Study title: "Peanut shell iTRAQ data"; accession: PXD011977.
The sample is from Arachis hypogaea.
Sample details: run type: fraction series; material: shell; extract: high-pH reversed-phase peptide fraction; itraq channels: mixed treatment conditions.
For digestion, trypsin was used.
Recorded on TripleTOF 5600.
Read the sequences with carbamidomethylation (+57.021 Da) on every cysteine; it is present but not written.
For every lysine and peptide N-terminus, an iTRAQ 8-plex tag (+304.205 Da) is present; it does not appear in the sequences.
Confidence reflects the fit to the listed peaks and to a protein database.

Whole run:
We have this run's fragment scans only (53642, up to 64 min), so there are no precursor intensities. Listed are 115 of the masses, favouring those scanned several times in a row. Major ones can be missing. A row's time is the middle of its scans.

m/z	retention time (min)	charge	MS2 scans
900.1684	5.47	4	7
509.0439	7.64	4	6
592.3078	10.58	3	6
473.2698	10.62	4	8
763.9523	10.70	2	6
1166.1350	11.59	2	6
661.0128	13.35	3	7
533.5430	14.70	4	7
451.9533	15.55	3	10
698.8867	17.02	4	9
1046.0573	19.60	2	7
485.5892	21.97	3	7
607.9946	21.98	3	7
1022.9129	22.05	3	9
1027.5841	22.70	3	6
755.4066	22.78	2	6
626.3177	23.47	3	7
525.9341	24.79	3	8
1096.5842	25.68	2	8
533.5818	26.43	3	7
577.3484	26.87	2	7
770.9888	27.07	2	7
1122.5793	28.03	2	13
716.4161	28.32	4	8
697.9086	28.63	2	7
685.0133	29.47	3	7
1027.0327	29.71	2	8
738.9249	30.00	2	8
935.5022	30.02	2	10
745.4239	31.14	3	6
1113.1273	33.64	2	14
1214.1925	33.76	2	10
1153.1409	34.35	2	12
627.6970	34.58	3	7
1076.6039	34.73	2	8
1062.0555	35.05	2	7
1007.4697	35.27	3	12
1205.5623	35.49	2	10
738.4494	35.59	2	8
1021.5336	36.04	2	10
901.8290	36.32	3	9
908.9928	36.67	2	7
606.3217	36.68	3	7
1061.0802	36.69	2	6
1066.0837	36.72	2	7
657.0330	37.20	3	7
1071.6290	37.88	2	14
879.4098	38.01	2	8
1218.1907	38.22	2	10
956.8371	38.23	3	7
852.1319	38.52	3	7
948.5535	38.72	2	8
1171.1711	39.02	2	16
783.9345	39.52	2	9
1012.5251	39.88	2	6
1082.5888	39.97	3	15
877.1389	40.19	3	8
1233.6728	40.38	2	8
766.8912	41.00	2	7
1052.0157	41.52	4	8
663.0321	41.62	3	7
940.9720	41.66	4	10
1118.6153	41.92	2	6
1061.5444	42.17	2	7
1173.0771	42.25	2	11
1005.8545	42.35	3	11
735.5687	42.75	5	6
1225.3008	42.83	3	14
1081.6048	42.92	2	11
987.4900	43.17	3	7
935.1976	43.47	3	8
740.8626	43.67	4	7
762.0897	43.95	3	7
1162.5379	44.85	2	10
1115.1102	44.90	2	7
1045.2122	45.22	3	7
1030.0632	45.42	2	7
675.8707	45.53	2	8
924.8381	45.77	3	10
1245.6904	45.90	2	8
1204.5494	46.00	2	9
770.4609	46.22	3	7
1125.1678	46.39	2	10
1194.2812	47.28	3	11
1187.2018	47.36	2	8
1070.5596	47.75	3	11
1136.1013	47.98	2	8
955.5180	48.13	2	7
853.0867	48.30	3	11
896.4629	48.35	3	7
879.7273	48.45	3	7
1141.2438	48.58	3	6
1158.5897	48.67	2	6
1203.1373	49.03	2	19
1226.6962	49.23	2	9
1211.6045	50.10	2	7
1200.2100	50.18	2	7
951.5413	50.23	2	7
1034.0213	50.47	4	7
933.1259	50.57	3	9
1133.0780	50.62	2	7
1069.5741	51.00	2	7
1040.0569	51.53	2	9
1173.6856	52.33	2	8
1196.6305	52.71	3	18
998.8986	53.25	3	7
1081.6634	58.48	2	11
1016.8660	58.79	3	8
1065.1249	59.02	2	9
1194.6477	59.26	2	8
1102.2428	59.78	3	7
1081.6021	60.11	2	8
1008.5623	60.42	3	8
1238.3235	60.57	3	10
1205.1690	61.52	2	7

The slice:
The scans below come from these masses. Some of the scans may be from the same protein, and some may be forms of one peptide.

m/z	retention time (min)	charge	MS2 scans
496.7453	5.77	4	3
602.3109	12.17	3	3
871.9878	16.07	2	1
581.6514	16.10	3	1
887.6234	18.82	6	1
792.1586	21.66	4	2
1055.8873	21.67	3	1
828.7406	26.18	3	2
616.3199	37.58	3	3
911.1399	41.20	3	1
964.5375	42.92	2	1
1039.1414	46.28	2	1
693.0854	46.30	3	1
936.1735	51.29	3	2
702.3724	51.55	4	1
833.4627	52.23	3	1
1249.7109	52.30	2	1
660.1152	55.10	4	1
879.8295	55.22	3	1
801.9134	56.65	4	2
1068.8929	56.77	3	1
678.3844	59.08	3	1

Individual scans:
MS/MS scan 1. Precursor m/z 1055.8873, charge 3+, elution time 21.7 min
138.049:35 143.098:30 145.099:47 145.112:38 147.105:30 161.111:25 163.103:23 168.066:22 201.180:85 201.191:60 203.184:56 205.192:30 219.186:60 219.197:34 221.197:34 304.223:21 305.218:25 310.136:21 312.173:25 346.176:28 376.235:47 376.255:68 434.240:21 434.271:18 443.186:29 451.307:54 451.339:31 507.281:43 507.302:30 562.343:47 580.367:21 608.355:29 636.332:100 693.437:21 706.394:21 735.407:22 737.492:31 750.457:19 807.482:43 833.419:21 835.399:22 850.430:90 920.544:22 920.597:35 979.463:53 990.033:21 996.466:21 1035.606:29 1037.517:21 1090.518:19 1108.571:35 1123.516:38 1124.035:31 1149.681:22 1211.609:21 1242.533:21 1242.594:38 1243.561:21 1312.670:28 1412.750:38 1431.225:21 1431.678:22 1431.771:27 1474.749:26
Possible sequences:
1. AMEVDEKPTEDYNDIGGLEK (0.99)
Assigned peaks:
- 376.255: b(1)
- 507.281: b(2)
- 562.343: y(2)-H2O
- 580.367: y(2)
- 636.332: b(3)
- 693.437: y(3)
- 706.394: b(7)++
- 735.407: b(4)
- 750.457: y(4)
- 807.482: y(5)
- 850.430: b(5)
- 979.463: b(6)
- 1035.606: y(7)

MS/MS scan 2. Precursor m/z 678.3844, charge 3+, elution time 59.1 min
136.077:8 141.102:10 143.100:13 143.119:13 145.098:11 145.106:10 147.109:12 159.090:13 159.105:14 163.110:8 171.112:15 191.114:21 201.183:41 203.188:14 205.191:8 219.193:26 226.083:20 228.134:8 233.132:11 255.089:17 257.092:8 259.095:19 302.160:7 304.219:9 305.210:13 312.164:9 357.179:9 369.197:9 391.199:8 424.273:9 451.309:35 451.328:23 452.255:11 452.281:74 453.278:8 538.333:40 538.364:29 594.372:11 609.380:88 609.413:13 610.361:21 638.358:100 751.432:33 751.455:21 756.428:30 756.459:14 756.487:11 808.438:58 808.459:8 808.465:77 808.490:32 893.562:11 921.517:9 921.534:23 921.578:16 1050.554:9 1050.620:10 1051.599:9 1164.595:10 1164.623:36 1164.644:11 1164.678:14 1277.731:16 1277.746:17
Possible sequences:
1. FWIGIENLFASK (0.99)
Assigned peaks:
- 159.090: imm(W)
- 305.210: whole tag
- 357.179: int IEN
- 451.309: y(1)
- 452.281: b(1)
- 609.380: y(3)
- 610.361: a(2)
- 638.358: b(2)
- 751.455: b(3)
- 756.459: y(4)
- 808.465: b(4)
- 921.534: b(5)
- 1164.644: b(7)
- 1277.731: b(8)

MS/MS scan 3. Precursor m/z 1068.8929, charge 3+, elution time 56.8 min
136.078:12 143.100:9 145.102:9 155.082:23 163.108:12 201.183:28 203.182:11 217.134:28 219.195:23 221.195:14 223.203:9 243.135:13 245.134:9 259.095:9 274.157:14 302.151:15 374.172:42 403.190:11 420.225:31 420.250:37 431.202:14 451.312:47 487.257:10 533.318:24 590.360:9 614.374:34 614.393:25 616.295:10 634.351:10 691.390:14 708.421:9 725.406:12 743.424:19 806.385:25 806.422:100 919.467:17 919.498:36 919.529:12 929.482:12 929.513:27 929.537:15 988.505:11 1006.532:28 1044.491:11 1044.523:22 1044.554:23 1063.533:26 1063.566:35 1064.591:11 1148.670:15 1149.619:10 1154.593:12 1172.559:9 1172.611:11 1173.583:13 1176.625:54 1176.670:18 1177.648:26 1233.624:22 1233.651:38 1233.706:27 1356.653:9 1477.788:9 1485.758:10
Possible sequences:
1. DLTGDISGLGPFELEALQDWEYK (0.95)
Assigned peaks:
- 136.078: imm(Y)
- 155.082: int GP
- 243.135: int EL
- 302.151: int GPF
- 374.172: int PFE
- 451.312: y(1)
- 533.318: b(2)
- 614.374: y(2)
- 616.295: int PFELE
- 691.390: b(4)
- 725.406: y(3)-H2O
- 743.424: y(3)
- 806.422: b(5)
- 919.498: b(6)
- 929.482: y(12)-NH3++
- 929.513: y(4)
- 1006.532: b(7)
- 1044.523: y(5)
- 1063.566: b(8)
- 1154.593: y(6)-H2O
- 1172.611: y(6)
- 1176.625: b(9)
- 1233.651: b(10)
- 1477.788: b(12)
- 1485.758: y(9)

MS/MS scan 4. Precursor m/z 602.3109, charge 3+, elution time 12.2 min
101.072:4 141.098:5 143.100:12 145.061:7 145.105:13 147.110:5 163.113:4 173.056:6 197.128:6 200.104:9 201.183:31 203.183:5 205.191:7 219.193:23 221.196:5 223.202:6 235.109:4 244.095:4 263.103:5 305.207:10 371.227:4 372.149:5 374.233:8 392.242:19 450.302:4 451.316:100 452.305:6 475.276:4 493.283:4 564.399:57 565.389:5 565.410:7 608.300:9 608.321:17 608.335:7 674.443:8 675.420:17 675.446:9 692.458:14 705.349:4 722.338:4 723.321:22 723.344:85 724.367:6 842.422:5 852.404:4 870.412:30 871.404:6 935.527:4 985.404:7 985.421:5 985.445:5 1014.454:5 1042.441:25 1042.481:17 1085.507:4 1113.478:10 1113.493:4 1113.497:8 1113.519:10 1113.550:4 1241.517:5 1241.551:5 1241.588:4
Possible sequences:
1. STDDFN[Deamidated]GAQLK (0.98)
Assigned peaks:
- 101.072: imm(Q)
- 145.061: int N[Deamidated]G-CO
- 173.056: int N[Deamidated]G
- 200.104: int AQ
- 235.109: int DF-CO
- 263.103: int DF
- 372.149: int N[Deamidated]GAQ
- 392.242: b(1)
- 451.316: y(1)
- 475.276: b(2)-H2O
- 493.283: b(2)
- 564.399: y(2)
- 608.321: b(3)
- 692.458: y(3)
- 723.344: b(4)
- 842.422: a(5)
- 852.404: b(5)-H2O
- 870.412: b(5)
- 985.445: b(6)
- 1085.507: a(8)
- 1113.497: b(8)
- 1241.551: b(9)

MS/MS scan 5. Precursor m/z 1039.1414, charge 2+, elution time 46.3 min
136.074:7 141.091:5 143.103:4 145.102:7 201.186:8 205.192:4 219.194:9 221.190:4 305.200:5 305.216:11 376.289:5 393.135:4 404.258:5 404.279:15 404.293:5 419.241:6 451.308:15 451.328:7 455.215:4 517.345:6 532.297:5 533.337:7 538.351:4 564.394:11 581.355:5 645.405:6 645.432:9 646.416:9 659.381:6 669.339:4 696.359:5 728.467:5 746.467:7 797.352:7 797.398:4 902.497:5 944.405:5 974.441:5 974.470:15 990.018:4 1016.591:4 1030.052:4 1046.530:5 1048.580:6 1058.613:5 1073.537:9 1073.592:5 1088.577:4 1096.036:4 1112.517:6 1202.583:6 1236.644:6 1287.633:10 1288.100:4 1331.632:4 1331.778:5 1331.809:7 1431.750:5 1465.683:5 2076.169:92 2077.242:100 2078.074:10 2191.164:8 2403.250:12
Possible sequences:
1. VLQTPTEIVEVLK (0.90)
Assigned peaks:
- 376.289: a(1)
- 404.279: b(1)
- 451.308: y(1)
- 564.394: y(2)
- 645.432: b(3)
- 728.467: b(4)-H2O
- 746.467: b(4)
- 1073.592: b(7)
- 1331.809: y(9)

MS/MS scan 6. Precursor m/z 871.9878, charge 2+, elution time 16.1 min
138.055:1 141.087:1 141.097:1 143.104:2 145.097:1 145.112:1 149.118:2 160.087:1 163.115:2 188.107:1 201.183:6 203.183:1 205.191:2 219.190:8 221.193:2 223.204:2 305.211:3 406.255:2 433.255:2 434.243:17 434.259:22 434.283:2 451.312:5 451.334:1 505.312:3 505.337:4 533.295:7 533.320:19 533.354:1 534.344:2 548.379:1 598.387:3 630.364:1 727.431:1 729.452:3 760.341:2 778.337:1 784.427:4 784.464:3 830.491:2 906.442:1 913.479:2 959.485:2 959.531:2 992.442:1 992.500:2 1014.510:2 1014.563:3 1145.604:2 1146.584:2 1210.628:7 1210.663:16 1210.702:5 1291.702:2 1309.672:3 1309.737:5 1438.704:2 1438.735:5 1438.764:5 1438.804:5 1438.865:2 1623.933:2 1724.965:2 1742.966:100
Possible sequences:
1. EVPVTEGEFK (0.99)
Assigned peaks:
- 305.211: whole tag
- 406.255: a(1)
- 434.259: b(1)
- 451.312: y(1)
- 505.337: a(2)
- 533.320: b(2)
- 598.387: y(2)
- 630.364: b(3)
- 727.431: y(3)
- 729.452: b(4)
- 784.464: y(4)
- 830.491: b(5)
- 913.479: y(5)
- 959.531: b(6)
- 1145.604: b(8)
- 1210.663: y(8)
- 1291.702: y(9)-H2O
- 1309.737: y(9)

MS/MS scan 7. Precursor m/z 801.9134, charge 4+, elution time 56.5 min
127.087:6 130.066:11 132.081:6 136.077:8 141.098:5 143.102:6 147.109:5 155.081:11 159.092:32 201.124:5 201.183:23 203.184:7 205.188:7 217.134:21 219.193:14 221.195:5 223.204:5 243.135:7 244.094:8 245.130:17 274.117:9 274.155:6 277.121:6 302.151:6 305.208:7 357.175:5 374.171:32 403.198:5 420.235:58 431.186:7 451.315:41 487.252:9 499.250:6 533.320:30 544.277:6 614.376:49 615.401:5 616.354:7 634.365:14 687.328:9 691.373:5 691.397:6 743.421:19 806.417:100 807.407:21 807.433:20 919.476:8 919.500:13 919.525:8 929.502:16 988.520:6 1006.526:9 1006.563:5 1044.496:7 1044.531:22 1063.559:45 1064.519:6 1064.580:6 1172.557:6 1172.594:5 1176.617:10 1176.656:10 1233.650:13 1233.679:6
The same neutral mass as scan 3, in a different charge state and at about the same time. Shared peaks include that scan's b(8), b(10), y(1), y(2), y(3), y(4), y(5) and y(6).
Possible sequences:
1. DLTGDISGLGPFELEALQDWEYK (0.95)
Assigned peaks:
- 127.087: int GP-CO
- 136.077: imm(Y)
- 155.081: int GP
- 159.092: imm(W)
- 201.124: int IS
- 217.134: int PF-CO
- 243.135: int EL
- 244.094: int QD
- 245.130: int PF
- 302.151: int GPF
- 357.175: int LQD
- 374.171: int PFE
- 420.235: b(1)
- 451.315: y(1)
- 487.252: int PFEL
- 533.320: b(2)
- 614.376: y(2)
- 616.354: b(3)-H2O
- 634.365: b(3)
- 687.328: int PFELEA
- 691.397: b(4)
- 743.421: y(3)
- 806.417: b(5)
- 919.500: b(6)
- 929.502: y(4)
- 988.520: b(7)-H2O
- 1006.526: b(7)
- 1044.531: y(5)
- 1063.559: b(8)
- 1172.594: y(6)
- 1176.656: b(9)
- 1233.650: b(10)

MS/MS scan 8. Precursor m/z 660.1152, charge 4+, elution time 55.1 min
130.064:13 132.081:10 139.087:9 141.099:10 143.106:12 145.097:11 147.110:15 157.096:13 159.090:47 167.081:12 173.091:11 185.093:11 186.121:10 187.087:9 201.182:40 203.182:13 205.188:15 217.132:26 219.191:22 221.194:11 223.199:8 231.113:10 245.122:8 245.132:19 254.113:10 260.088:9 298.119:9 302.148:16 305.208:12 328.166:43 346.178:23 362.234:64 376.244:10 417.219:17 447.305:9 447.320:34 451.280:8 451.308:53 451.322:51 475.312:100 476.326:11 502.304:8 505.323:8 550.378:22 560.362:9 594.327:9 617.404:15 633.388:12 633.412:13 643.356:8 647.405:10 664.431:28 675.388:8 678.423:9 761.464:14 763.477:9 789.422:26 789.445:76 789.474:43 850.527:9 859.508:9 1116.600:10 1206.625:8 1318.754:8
Possible sequences:
1. GLWQPFTALLGDSPSVNVK (0.90)
Assigned peaks:
- 159.090: imm(W)
- 260.088: int GDS
- 328.166: int PFT-H2O
- 346.178: int PFT
- 362.234: b(1)
- 447.320: a(2)
- 451.322: y(1)
- 475.312: b(2)
- 550.378: y(2)
- 633.412: a(3)
- 647.405: y(3)-NH3
- 664.431: y(3)
- 761.464: a(4)
- 789.445: b(4)
- 850.527: y(5)
- 1116.600: b(7)-H2O
- 1318.754: b(9)

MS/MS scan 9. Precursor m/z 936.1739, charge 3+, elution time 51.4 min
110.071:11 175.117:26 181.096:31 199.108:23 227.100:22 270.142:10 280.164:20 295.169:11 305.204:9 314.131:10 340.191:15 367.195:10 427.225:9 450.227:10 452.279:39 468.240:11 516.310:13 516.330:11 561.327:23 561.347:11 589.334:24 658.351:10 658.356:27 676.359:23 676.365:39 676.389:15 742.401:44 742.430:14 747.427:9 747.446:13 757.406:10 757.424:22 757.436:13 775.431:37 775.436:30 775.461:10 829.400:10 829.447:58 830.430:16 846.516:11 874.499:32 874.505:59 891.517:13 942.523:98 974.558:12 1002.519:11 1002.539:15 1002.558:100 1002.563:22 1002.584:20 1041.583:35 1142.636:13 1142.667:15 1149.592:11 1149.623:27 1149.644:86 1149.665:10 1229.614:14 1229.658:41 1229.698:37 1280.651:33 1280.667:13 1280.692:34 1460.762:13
Possible sequences:
1. FHSVVQFMPTVSTVLSPEIVER (0.99)
Assigned peaks:
- 110.071: imm(H)
- 175.117: y(1)
- 181.096: int PT-H2O
- 199.108: int PT
- 227.100: int PE
- 295.169: b(2)++
- 314.131: int SPE
- 452.279: b(1)
- 516.310: y(4)
- 561.347: a(2)
- 589.334: b(2)
- 658.356: b(3)-H2O
- 676.365: b(3)
- 742.401: y(6)
- 757.424: b(4)-H2O
- 775.436: b(4)
- 829.447: y(7)
- 874.505: b(5)
- 942.523: y(8)
- 974.558: a(6)
- 1002.563: b(6)
- 1041.583: y(9)
- 1142.636: y(10)
- 1149.644: b(7)
- 1229.658: y(11)
- 1280.667: b(8)
- 1460.762: b(10)-H2O

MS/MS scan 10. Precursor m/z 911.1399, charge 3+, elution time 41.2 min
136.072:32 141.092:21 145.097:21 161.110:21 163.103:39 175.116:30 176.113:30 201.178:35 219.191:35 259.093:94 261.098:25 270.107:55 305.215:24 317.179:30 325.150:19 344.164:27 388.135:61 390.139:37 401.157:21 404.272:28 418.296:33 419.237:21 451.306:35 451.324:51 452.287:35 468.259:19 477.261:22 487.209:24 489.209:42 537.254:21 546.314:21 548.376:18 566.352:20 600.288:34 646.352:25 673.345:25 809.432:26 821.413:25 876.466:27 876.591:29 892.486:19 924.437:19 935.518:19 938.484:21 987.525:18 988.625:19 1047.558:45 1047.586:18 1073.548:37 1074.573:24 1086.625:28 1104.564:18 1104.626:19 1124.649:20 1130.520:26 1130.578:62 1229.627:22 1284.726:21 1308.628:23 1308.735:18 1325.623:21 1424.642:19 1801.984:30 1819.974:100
Possible sequences:
1. IGEGCLIGPDVAIGPGCIVESGVR at M+2 (0.80)
Assigned peaks:
- 175.116: y(1)
- 305.215: whole tag
- 418.296: b(1)
- 646.352: y(6)
- 821.413: b(5)
- 1047.586: b(7)
- 1073.548: y(10)
- 1130.578: y(11)

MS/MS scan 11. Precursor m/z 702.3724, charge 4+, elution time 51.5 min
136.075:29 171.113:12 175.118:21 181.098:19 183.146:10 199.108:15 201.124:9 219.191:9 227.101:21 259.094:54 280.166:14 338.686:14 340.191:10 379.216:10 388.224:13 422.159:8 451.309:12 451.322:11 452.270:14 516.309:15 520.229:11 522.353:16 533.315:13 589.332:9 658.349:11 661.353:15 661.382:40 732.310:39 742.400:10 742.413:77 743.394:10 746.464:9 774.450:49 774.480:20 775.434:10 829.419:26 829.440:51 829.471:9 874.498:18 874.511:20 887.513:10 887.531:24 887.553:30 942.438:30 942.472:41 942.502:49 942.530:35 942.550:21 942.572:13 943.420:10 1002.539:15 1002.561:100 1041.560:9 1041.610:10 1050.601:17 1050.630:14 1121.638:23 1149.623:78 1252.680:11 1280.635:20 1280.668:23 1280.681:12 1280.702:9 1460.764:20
The same neutral mass as scan 9, in a different charge state and at about the same time. The peaks in common include that scan's b(6), b(7), b(8), y(1), y(4), y(6), y(7) and y(8).
Possible sequences:
1. FHSVVQFMPTVSTVLSPEIVER (0.99)
Assigned peaks:
- 175.118: y(1)
- 338.686: b(3)++
- 379.216: b(4)-H2O++
- 388.224: b(4)++
- 516.309: y(4)
- 589.332: b(2)
- 658.349: b(3)-H2O
- 742.413: y(6)
- 775.434: b(4)
- 829.440: y(7)
- 874.511: b(5)
- 942.530: y(8)
- 1002.561: b(6)
- 1041.610: y(9)
- 1121.638: a(7)
- 1149.623: b(7)
- 1252.680: a(8)
- 1280.681: b(8)
- 1460.764: b(10)-H2O

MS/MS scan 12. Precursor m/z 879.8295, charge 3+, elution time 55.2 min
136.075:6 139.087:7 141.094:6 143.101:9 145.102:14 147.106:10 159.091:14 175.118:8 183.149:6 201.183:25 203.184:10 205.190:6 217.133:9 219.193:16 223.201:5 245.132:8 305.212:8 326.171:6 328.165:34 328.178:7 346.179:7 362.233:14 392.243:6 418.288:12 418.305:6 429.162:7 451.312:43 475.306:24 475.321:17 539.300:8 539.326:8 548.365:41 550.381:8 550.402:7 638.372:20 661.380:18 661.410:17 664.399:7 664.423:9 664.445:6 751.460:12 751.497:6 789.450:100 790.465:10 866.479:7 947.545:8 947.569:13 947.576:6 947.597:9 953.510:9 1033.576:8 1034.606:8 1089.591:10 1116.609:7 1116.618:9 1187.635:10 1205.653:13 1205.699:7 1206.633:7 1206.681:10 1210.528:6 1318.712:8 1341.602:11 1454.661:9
Same neutral mass as scan 8, in a different charge state and at about the same time. Shared peaks include that scan's b(1), b(2), b(4), y(1), y(2) and y(3).
Possible sequences:
1. GLWQPFTALLGDSPSVNVK (0.98)
Assigned peaks:
- 159.091: imm(W)
- 305.212: whole tag
- 362.233: b(1)
- 451.312: y(1)
- 475.321: b(2)
- 550.381: y(2)
- 661.410: b(3)
- 664.423: y(3)
- 789.450: b(4)
- 947.576: y(6)
- 1033.576: b(6)
- 1034.606: y(7)
- 1116.618: b(7)-H2O
- 1187.635: b(8)-H2O
- 1205.653: b(8)
- 1206.681: y(9)
- 1318.712: b(9)

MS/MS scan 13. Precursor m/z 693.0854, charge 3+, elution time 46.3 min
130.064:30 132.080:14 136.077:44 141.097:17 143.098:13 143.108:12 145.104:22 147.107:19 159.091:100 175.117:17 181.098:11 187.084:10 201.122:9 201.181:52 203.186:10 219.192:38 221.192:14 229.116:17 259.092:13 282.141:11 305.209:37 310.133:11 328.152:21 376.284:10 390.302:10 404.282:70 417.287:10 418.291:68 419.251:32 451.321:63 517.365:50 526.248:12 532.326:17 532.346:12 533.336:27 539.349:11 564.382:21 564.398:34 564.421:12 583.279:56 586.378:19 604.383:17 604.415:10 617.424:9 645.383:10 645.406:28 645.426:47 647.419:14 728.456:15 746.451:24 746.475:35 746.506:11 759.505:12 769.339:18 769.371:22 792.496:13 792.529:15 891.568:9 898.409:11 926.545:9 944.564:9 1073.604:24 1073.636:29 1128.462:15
The same neutral mass as scan 5, in a different charge state and at about the same time. Shared peaks include scan 5's b(1), b(3), b(4), b(7) and y(2).
Possible sequences:
1. VLQTPTEIVEVLK (0.99)
Assigned peaks:
- 328.152: int PTE
- 376.284: a(1)
- 404.282: b(1)
- 451.321: y(1)
- 517.365: b(2)
- 564.398: y(2)
- 617.424: a(3)
- 645.426: b(3)
- 728.456: b(4)-H2O
- 746.475: b(4)
- 891.568: y(5)
- 926.545: b(6)-H2O
- 944.564: b(6)
- 1073.604: b(7)

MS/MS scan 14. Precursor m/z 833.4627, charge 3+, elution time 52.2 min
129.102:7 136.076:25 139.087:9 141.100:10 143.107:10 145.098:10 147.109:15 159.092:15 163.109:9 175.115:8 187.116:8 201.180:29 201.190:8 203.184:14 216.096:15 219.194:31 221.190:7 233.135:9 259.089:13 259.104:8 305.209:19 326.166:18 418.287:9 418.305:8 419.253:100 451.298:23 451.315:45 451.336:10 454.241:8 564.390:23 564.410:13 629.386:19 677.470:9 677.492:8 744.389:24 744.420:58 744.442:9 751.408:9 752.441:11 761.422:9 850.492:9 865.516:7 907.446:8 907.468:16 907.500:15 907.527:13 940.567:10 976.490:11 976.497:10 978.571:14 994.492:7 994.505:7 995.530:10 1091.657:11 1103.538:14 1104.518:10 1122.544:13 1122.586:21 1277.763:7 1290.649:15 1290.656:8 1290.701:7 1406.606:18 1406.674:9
Possible sequences:
1. NPLN[Deamidated]YSQVSVLADDILK (0.99)
Assigned peaks:
- 136.076: imm(Y)
- 216.096: int SQ
- 305.209: whole tag
- 419.253: b(1)
- 451.315: y(1)
- 564.410: y(2)
- 629.386: b(3)
- 677.492: y(3)
- 744.420: b(4)
- 744.442: y(11)-NH3++
- 907.468: b(5)
- 907.527: y(5)
- 976.497: b(6)-H2O
- 978.571: y(6)
- 994.505: b(6)
- 1091.657: y(7)
- 1122.586: b(7)
- 1277.763: y(9)
- 1290.656: b(9)-H2O

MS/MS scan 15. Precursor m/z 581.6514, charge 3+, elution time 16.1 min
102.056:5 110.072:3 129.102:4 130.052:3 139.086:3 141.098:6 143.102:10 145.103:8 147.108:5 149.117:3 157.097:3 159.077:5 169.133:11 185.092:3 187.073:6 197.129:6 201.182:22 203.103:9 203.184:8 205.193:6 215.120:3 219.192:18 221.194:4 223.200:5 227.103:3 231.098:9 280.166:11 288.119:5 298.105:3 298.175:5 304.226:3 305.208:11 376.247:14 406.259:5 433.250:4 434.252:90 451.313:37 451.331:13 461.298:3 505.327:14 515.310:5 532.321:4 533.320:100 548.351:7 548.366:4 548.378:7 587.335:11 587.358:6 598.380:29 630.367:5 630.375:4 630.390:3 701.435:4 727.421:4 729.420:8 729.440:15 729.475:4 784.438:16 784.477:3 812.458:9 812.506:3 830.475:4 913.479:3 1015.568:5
The same neutral mass as scan 6, at another charge and at about the same time. Recurring here: scan 6's b(2), b(3), b(4), b(5), y(1), y(2), y(3) and y(5).
Possible sequences:
1. EVPVTEGEFK (0.99)
Assigned peaks:
- 298.175: int PVT
- 305.208: whole tag
- 406.259: a(1)
- 434.252: b(1)
- 451.313: y(1)
- 505.327: a(2)
- 515.310: b(2)-H2O
- 533.320: b(2)
- 598.380: y(2)
- 630.375: b(3)
- 727.421: y(3)
- 729.440: b(4)
- 784.438: y(4)
- 812.458: b(5)-H2O
- 830.475: b(5)
- 913.479: y(5)

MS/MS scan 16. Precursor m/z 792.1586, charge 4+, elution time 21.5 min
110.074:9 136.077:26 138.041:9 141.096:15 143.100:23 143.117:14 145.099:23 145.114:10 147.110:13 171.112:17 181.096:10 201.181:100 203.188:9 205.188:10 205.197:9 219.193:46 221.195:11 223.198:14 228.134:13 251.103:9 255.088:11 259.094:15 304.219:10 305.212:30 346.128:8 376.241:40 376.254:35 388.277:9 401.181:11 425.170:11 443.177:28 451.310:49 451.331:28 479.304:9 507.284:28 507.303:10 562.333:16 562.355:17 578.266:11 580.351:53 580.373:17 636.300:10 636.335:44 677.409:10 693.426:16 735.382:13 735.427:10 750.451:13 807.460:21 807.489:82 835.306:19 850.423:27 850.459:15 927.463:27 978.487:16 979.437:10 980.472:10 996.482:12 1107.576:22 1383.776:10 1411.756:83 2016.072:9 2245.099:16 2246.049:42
Same neutral mass as scan 1, in a different charge state and at about the same time. Shared peaks include scan 1's b(1), b(2), b(3), b(5), y(3), y(4) and y(5).
Possible sequences:
1. AMEVDEKPTEDYNDIGGLEK (0.99)
Assigned peaks:
- 136.077: imm(Y)
- 228.134: int IGG
- 305.212: whole tag
- 376.254: b(1)
- 451.310: y(1)
- 479.304: a(2)
- 507.284: b(2)
- 562.355: y(2)-H2O
- 580.351: y(2)
- 636.335: b(3)
- 693.426: y(3)
- 735.382: b(4)
- 750.451: y(4)
- 807.489: y(5)
- 850.423: b(5)
- 927.463: b(11)++
- 1411.756: b(7)
- 2246.049: b(14)

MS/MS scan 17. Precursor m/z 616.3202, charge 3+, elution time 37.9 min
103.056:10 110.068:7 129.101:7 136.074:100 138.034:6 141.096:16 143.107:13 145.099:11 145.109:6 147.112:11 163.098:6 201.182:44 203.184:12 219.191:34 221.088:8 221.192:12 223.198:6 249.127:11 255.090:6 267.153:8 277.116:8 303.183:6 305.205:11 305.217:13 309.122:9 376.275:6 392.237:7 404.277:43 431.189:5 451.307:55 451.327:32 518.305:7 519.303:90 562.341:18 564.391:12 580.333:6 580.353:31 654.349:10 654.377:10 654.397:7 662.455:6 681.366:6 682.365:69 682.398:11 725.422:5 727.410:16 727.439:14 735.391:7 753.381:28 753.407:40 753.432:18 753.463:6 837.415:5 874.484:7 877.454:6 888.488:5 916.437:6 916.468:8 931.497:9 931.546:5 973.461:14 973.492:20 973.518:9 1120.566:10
Possible sequences:
1. VDYAYGFFEK (0.99)
Assigned peaks:
- 136.074: imm(Y)
- 277.116: int FE
- 404.277: b(1)
- 451.327: y(1)
- 519.303: b(2)
- 562.341: y(2)-H2O
- 580.353: y(2)
- 654.377: a(3)
- 682.365: b(3)
- 727.439: y(3)
- 735.391: b(4)-H2O
- 753.407: b(4)
- 874.484: y(4)
- 916.468: b(5)
- 973.492: b(6)
- 1120.566: b(7)

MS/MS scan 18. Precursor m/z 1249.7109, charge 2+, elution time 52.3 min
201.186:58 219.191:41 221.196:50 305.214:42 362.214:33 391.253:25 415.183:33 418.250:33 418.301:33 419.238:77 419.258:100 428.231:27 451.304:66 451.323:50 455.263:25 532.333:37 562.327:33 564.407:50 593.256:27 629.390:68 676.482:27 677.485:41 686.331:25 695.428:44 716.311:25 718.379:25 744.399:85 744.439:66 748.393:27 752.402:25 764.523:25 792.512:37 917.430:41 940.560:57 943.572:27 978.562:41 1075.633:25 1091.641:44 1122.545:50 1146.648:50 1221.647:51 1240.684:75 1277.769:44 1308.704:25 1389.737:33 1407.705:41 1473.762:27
Same neutral mass as scan 14, at another charge and at about the same time. The peaks in common include that scan's b(1), b(3), y(1), y(2), y(3), y(6), y(7) and y(9).
Possible sequences:
1. NPLN[Deamidated]YSQVSVLADDILK (0.50)
2. NPLNYSQ[Deamidated]VSVLADDILK (0.20)
3. NPLNYSQVSVLADDILK at M+1 (0.15)
The 1 Da shift has two readings: isotope or deamidation.
Assigned peaks (top candidate):
- 305.214: whole tag
- 391.253: a(1)
- 415.183: int LADD
- 419.258: b(1)
- 451.323: y(1)
- 564.407: y(2)
- 629.390: b(3)
- 677.485: y(3)
- 744.439: y(11)-NH3++
- 792.512: y(4)
- 978.562: y(6)
- 1091.641: y(7)
- 1221.647: b(8)
- 1240.684: precursor-H2O++
- 1277.769: y(9)
- 1389.737: b(10)-H2O

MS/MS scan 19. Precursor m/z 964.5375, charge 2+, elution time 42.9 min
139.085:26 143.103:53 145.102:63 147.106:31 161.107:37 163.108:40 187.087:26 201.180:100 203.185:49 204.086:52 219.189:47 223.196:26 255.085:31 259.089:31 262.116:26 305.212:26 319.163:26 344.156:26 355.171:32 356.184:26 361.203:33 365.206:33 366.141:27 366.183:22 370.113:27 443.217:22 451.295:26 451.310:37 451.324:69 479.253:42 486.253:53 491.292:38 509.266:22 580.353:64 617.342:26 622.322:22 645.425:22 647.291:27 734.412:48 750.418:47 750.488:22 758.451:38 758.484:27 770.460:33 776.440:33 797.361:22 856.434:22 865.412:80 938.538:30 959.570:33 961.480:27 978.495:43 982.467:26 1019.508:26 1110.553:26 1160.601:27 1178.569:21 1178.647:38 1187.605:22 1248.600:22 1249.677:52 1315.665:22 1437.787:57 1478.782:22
Possible sequences:
1. WMQDLTVAVEK (0.99)
Assigned peaks:
- 305.212: whole tag
- 451.324: y(1)
- 491.292: b(1)
- 580.353: y(2)
- 622.322: b(2)
- 865.412: b(4)
- 961.480: b(5)-NH3
- 978.495: b(5)
- 1160.601: b(7)-H2O
- 1249.677: b(8)
- 1437.787: y(10)

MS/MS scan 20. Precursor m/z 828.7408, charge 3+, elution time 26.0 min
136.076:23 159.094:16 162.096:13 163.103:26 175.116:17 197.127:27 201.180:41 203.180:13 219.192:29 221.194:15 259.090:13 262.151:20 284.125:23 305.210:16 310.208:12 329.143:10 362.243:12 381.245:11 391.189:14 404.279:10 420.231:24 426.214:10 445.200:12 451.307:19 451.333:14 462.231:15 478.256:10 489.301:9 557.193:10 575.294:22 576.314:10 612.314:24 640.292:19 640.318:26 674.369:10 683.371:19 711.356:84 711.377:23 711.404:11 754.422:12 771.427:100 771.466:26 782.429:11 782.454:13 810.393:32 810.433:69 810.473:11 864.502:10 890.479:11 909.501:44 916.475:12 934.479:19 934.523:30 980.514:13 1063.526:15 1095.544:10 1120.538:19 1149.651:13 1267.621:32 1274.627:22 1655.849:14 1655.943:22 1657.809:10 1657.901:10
Possible sequences:
1. DGYAVVADDGPGEYPVIAESR (0.99)
Assigned peaks:
- 136.076: imm(Y)
- 175.116: y(1)
- 197.127: int PV
- 262.151: y(2)
- 305.210: whole tag
- 310.208: int PVI
- 381.245: int PVIA
- 391.189: y(3)
- 420.231: b(1)
- 445.200: y(4)-NH3
- 462.231: y(4)
- 612.314: a(3)
- 640.318: b(3)
- 674.369: y(6)
- 711.356: b(4)
- 754.422: y(7)-NH3
- 771.427: y(7)
- 782.429: a(5)
- 810.433: b(5)
- 909.501: b(6)
- 916.475: y(8)-H2O
- 934.479: y(8)
- 980.514: b(7)
- 1063.526: y(9)
- 1095.544: b(8)
- 1120.538: y(10)
- 1267.621: b(10)
- 1274.627: y(12)

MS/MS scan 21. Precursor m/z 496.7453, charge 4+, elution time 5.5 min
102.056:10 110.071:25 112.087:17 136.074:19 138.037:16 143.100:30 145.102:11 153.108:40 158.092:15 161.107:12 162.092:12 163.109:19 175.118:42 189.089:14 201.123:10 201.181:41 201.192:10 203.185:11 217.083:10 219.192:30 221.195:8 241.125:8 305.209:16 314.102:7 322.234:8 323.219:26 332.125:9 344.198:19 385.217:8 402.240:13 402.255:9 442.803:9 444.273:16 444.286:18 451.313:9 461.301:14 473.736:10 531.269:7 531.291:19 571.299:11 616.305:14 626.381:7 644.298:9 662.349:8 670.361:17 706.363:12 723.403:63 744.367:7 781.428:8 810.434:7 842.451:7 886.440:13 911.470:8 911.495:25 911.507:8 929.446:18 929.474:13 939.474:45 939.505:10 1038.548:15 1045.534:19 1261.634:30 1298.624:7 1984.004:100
Possible sequences:
1. RFDSEVSGDREVQR (0.99)
Assigned peaks:
- 102.056: imm(E)
- 112.087: imm(R-NH3)
- 158.092: y(1)-NH3
- 175.118: y(1)
- 305.209: whole tag
- 344.198: y(5)++
- 385.217: y(3)-NH3
- 402.240: y(3)
- 473.736: y(8)++
- 531.291: y(4)
- 670.361: y(5)-NH3
- 723.403: b(3)
- 810.434: b(4)
- 929.446: y(8)-NH3
- 939.474: b(5)
- 1038.548: b(6)
- 1045.534: y(9)
- 1984.004: precursor

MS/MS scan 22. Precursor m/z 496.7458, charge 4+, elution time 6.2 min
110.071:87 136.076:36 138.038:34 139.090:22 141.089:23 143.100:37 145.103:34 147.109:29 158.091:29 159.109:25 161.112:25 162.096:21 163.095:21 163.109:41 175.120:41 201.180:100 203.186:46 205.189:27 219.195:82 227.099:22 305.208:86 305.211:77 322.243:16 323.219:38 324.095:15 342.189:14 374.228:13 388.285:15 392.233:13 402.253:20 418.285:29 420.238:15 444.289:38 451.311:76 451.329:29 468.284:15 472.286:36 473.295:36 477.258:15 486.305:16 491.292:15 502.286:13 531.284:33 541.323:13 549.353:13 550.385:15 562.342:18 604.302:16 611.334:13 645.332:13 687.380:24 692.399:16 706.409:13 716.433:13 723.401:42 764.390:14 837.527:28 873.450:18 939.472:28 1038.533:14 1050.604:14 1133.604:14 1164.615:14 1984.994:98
The same precursor as scan 21. Recurring here: scan 21's b(3), b(5), b(6), y(1) and y(4).
Possible sequences:
1. RFDSEVSGDREVQR (0.90)
Assigned peaks:
- 158.091: y(1)-NH3
- 175.120: y(1)
- 305.208: whole tag
- 531.284: y(4)
- 687.380: y(5)
- 723.401: b(3)
- 939.472: b(5)
- 1038.533: b(6)

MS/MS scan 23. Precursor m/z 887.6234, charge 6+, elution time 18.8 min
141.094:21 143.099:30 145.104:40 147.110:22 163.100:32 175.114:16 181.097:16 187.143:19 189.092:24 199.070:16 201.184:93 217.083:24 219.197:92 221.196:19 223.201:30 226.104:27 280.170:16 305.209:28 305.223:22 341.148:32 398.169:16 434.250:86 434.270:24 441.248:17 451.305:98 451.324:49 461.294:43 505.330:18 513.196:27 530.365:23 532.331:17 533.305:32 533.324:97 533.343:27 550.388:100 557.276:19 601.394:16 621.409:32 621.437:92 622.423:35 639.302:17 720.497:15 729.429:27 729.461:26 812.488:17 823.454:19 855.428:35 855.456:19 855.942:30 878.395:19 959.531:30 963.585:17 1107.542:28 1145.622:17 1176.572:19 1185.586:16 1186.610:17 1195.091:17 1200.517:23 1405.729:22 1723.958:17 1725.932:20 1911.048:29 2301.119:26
Against scan 6, the neutral mass is about 3577.74 Da heavier. The peaks in common include that scan's b(1), b(2) and b(6).
Possible sequences:
1. EVPVTEGEFKGESSESSPQDGDAPKPTIEEGGSSENVAVK (0.60)
Assigned peaks:
- 341.148: int PQD
- 398.169: int PQDG
- 434.250: b(1)
- 451.324: y(1)
- 505.330: a(2)
- 513.196: int PQDGD
- 533.324: b(2)
- 550.388: y(2)
- 720.497: y(4)
- 812.488: b(5)-H2O
- 959.531: b(6)
- 963.585: y(6)
- 1185.586: b(17)-H2O++
- 1911.048: b(12)
- 2301.119: b(36)++

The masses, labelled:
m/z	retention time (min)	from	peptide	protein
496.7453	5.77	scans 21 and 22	RFDSEVSGDREVQR	AAA+ ATPase domain-containing protein (A0A444YJW3)
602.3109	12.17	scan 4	STDDFN[Deamidated]GAQLK	AAA+ ATPase domain-containing protein (A0A444YJW3)
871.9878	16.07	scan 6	EVPVTEGEFK	Cytochrome b5 heme-binding domain-containing protein (A0A445CZB2)
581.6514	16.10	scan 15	EVPVTEGEFK	Cytochrome b5 heme-binding domain-containing protein (A0A445CZB2)
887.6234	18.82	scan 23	EVPVTEGEFKGESSESSPQDGDAPKPTIEEGGSSENVAVK (uncertain)	Cytochrome b5 heme-binding domain-containing protein (A0A445CZB2), if the peptide is right
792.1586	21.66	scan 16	AMEVDEKPTEDYNDIGGLEK	AAA+ ATPase domain-containing protein (A0A444YJW3)
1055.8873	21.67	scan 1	AMEVDEKPTEDYNDIGGLEK	AAA+ ATPase domain-containing protein (A0A444YJW3)
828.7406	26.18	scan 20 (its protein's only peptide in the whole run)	DGYAVVADDGPGEYPVIAESR	Molybdopterin biosynthesis protein CNX1 (A0A445C4E8) (rests on one peptide)
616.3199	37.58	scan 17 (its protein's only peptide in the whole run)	VDYAYGFFEK	60S ribosomal protein L3 (A0A444ZTC6) (rests on one peptide)
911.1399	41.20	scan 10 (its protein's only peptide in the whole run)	IGEGCLIGPDVAIGPGCIVESGVR at M+2 (uncertain)	mannose-1-phosphate guanylyltransferase (A0A444YCY5), if the peptide is right (rests on one peptide)
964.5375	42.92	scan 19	WMQDLTVAVEK	Protein SIEVE ELEMENT OCCLUSION B (A0A445E770)
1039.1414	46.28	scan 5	VLQTPTEIVEVLK	Protein SIEVE ELEMENT OCCLUSION B (A0A445E770)
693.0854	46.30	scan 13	VLQTPTEIVEVLK	Protein SIEVE ELEMENT OCCLUSION B (A0A445E770)
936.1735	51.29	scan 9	FHSVVQFMPTVSTVLSPEIVER	ATP synthase subunit gamma (A0A445B3M2)
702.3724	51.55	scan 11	FHSVVQFMPTVSTVLSPEIVER	ATP synthase subunit gamma (A0A445B3M2)
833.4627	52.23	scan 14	NPLN[Deamidated]YSQVSVLADDILK	ATP synthase subunit gamma (A0A445B3M2)
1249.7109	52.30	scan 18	NPLN[Deamidated]YSQVSVLADDILK (uncertain)	ATP synthase subunit gamma (A0A445B3M2)
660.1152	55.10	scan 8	GLWQPFTALLGDSPSVNVK	ATP synthase subunit gamma (A0A445B3M2)
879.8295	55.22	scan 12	GLWQPFTALLGDSPSVNVK	ATP synthase subunit gamma (A0A445B3M2)
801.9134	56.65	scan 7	DLTGDISGLGPFELEALQDWEYK	Cytochrome b5 heme-binding domain-containing protein (A0A445CZB2)
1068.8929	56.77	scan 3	DLTGDISGLGPFELEALQDWEYK	Cytochrome b5 heme-binding domain-containing protein (A0A445CZB2)
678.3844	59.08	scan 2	FWIGIENLFASK	Protein SIEVE ELEMENT OCCLUSION B (A0A445E770)

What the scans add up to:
- Scans 1, 4, 16, 21 and 22: 3 peptides of AAA+ ATPase domain-containing protein (Ahy_B06g081011, A0A444YJW3). These scans cover residues 174-193, 295-308 and 387-397 of its 439 residues.
- Scans 2, 5, 13 and 19: 3 peptides of Protein SIEVE ELEMENT OCCLUSION B (Ahy_A02g005455, A0A445E770). These scans cover residues 288-300, 502-512 and 542-553 of its 696 residues.
- Scans 3, 6, 7 and 15: 2 peptides of Cytochrome b5 heme-binding domain-containing protein (Ahy_A05g021999, A0A445CZB2). These scans cover residues 134-156 and 170-179 of its 222 residues. Scan 23 may belong here too.
- Scans 8, 9, 11, 12, 14 and 18: 3 peptides of ATP synthase subunit gamma (Ahy_A10g047851, A0A445B3M2). These scans cover residues 83-101, 171-187 and 201-222 of its 321 residues.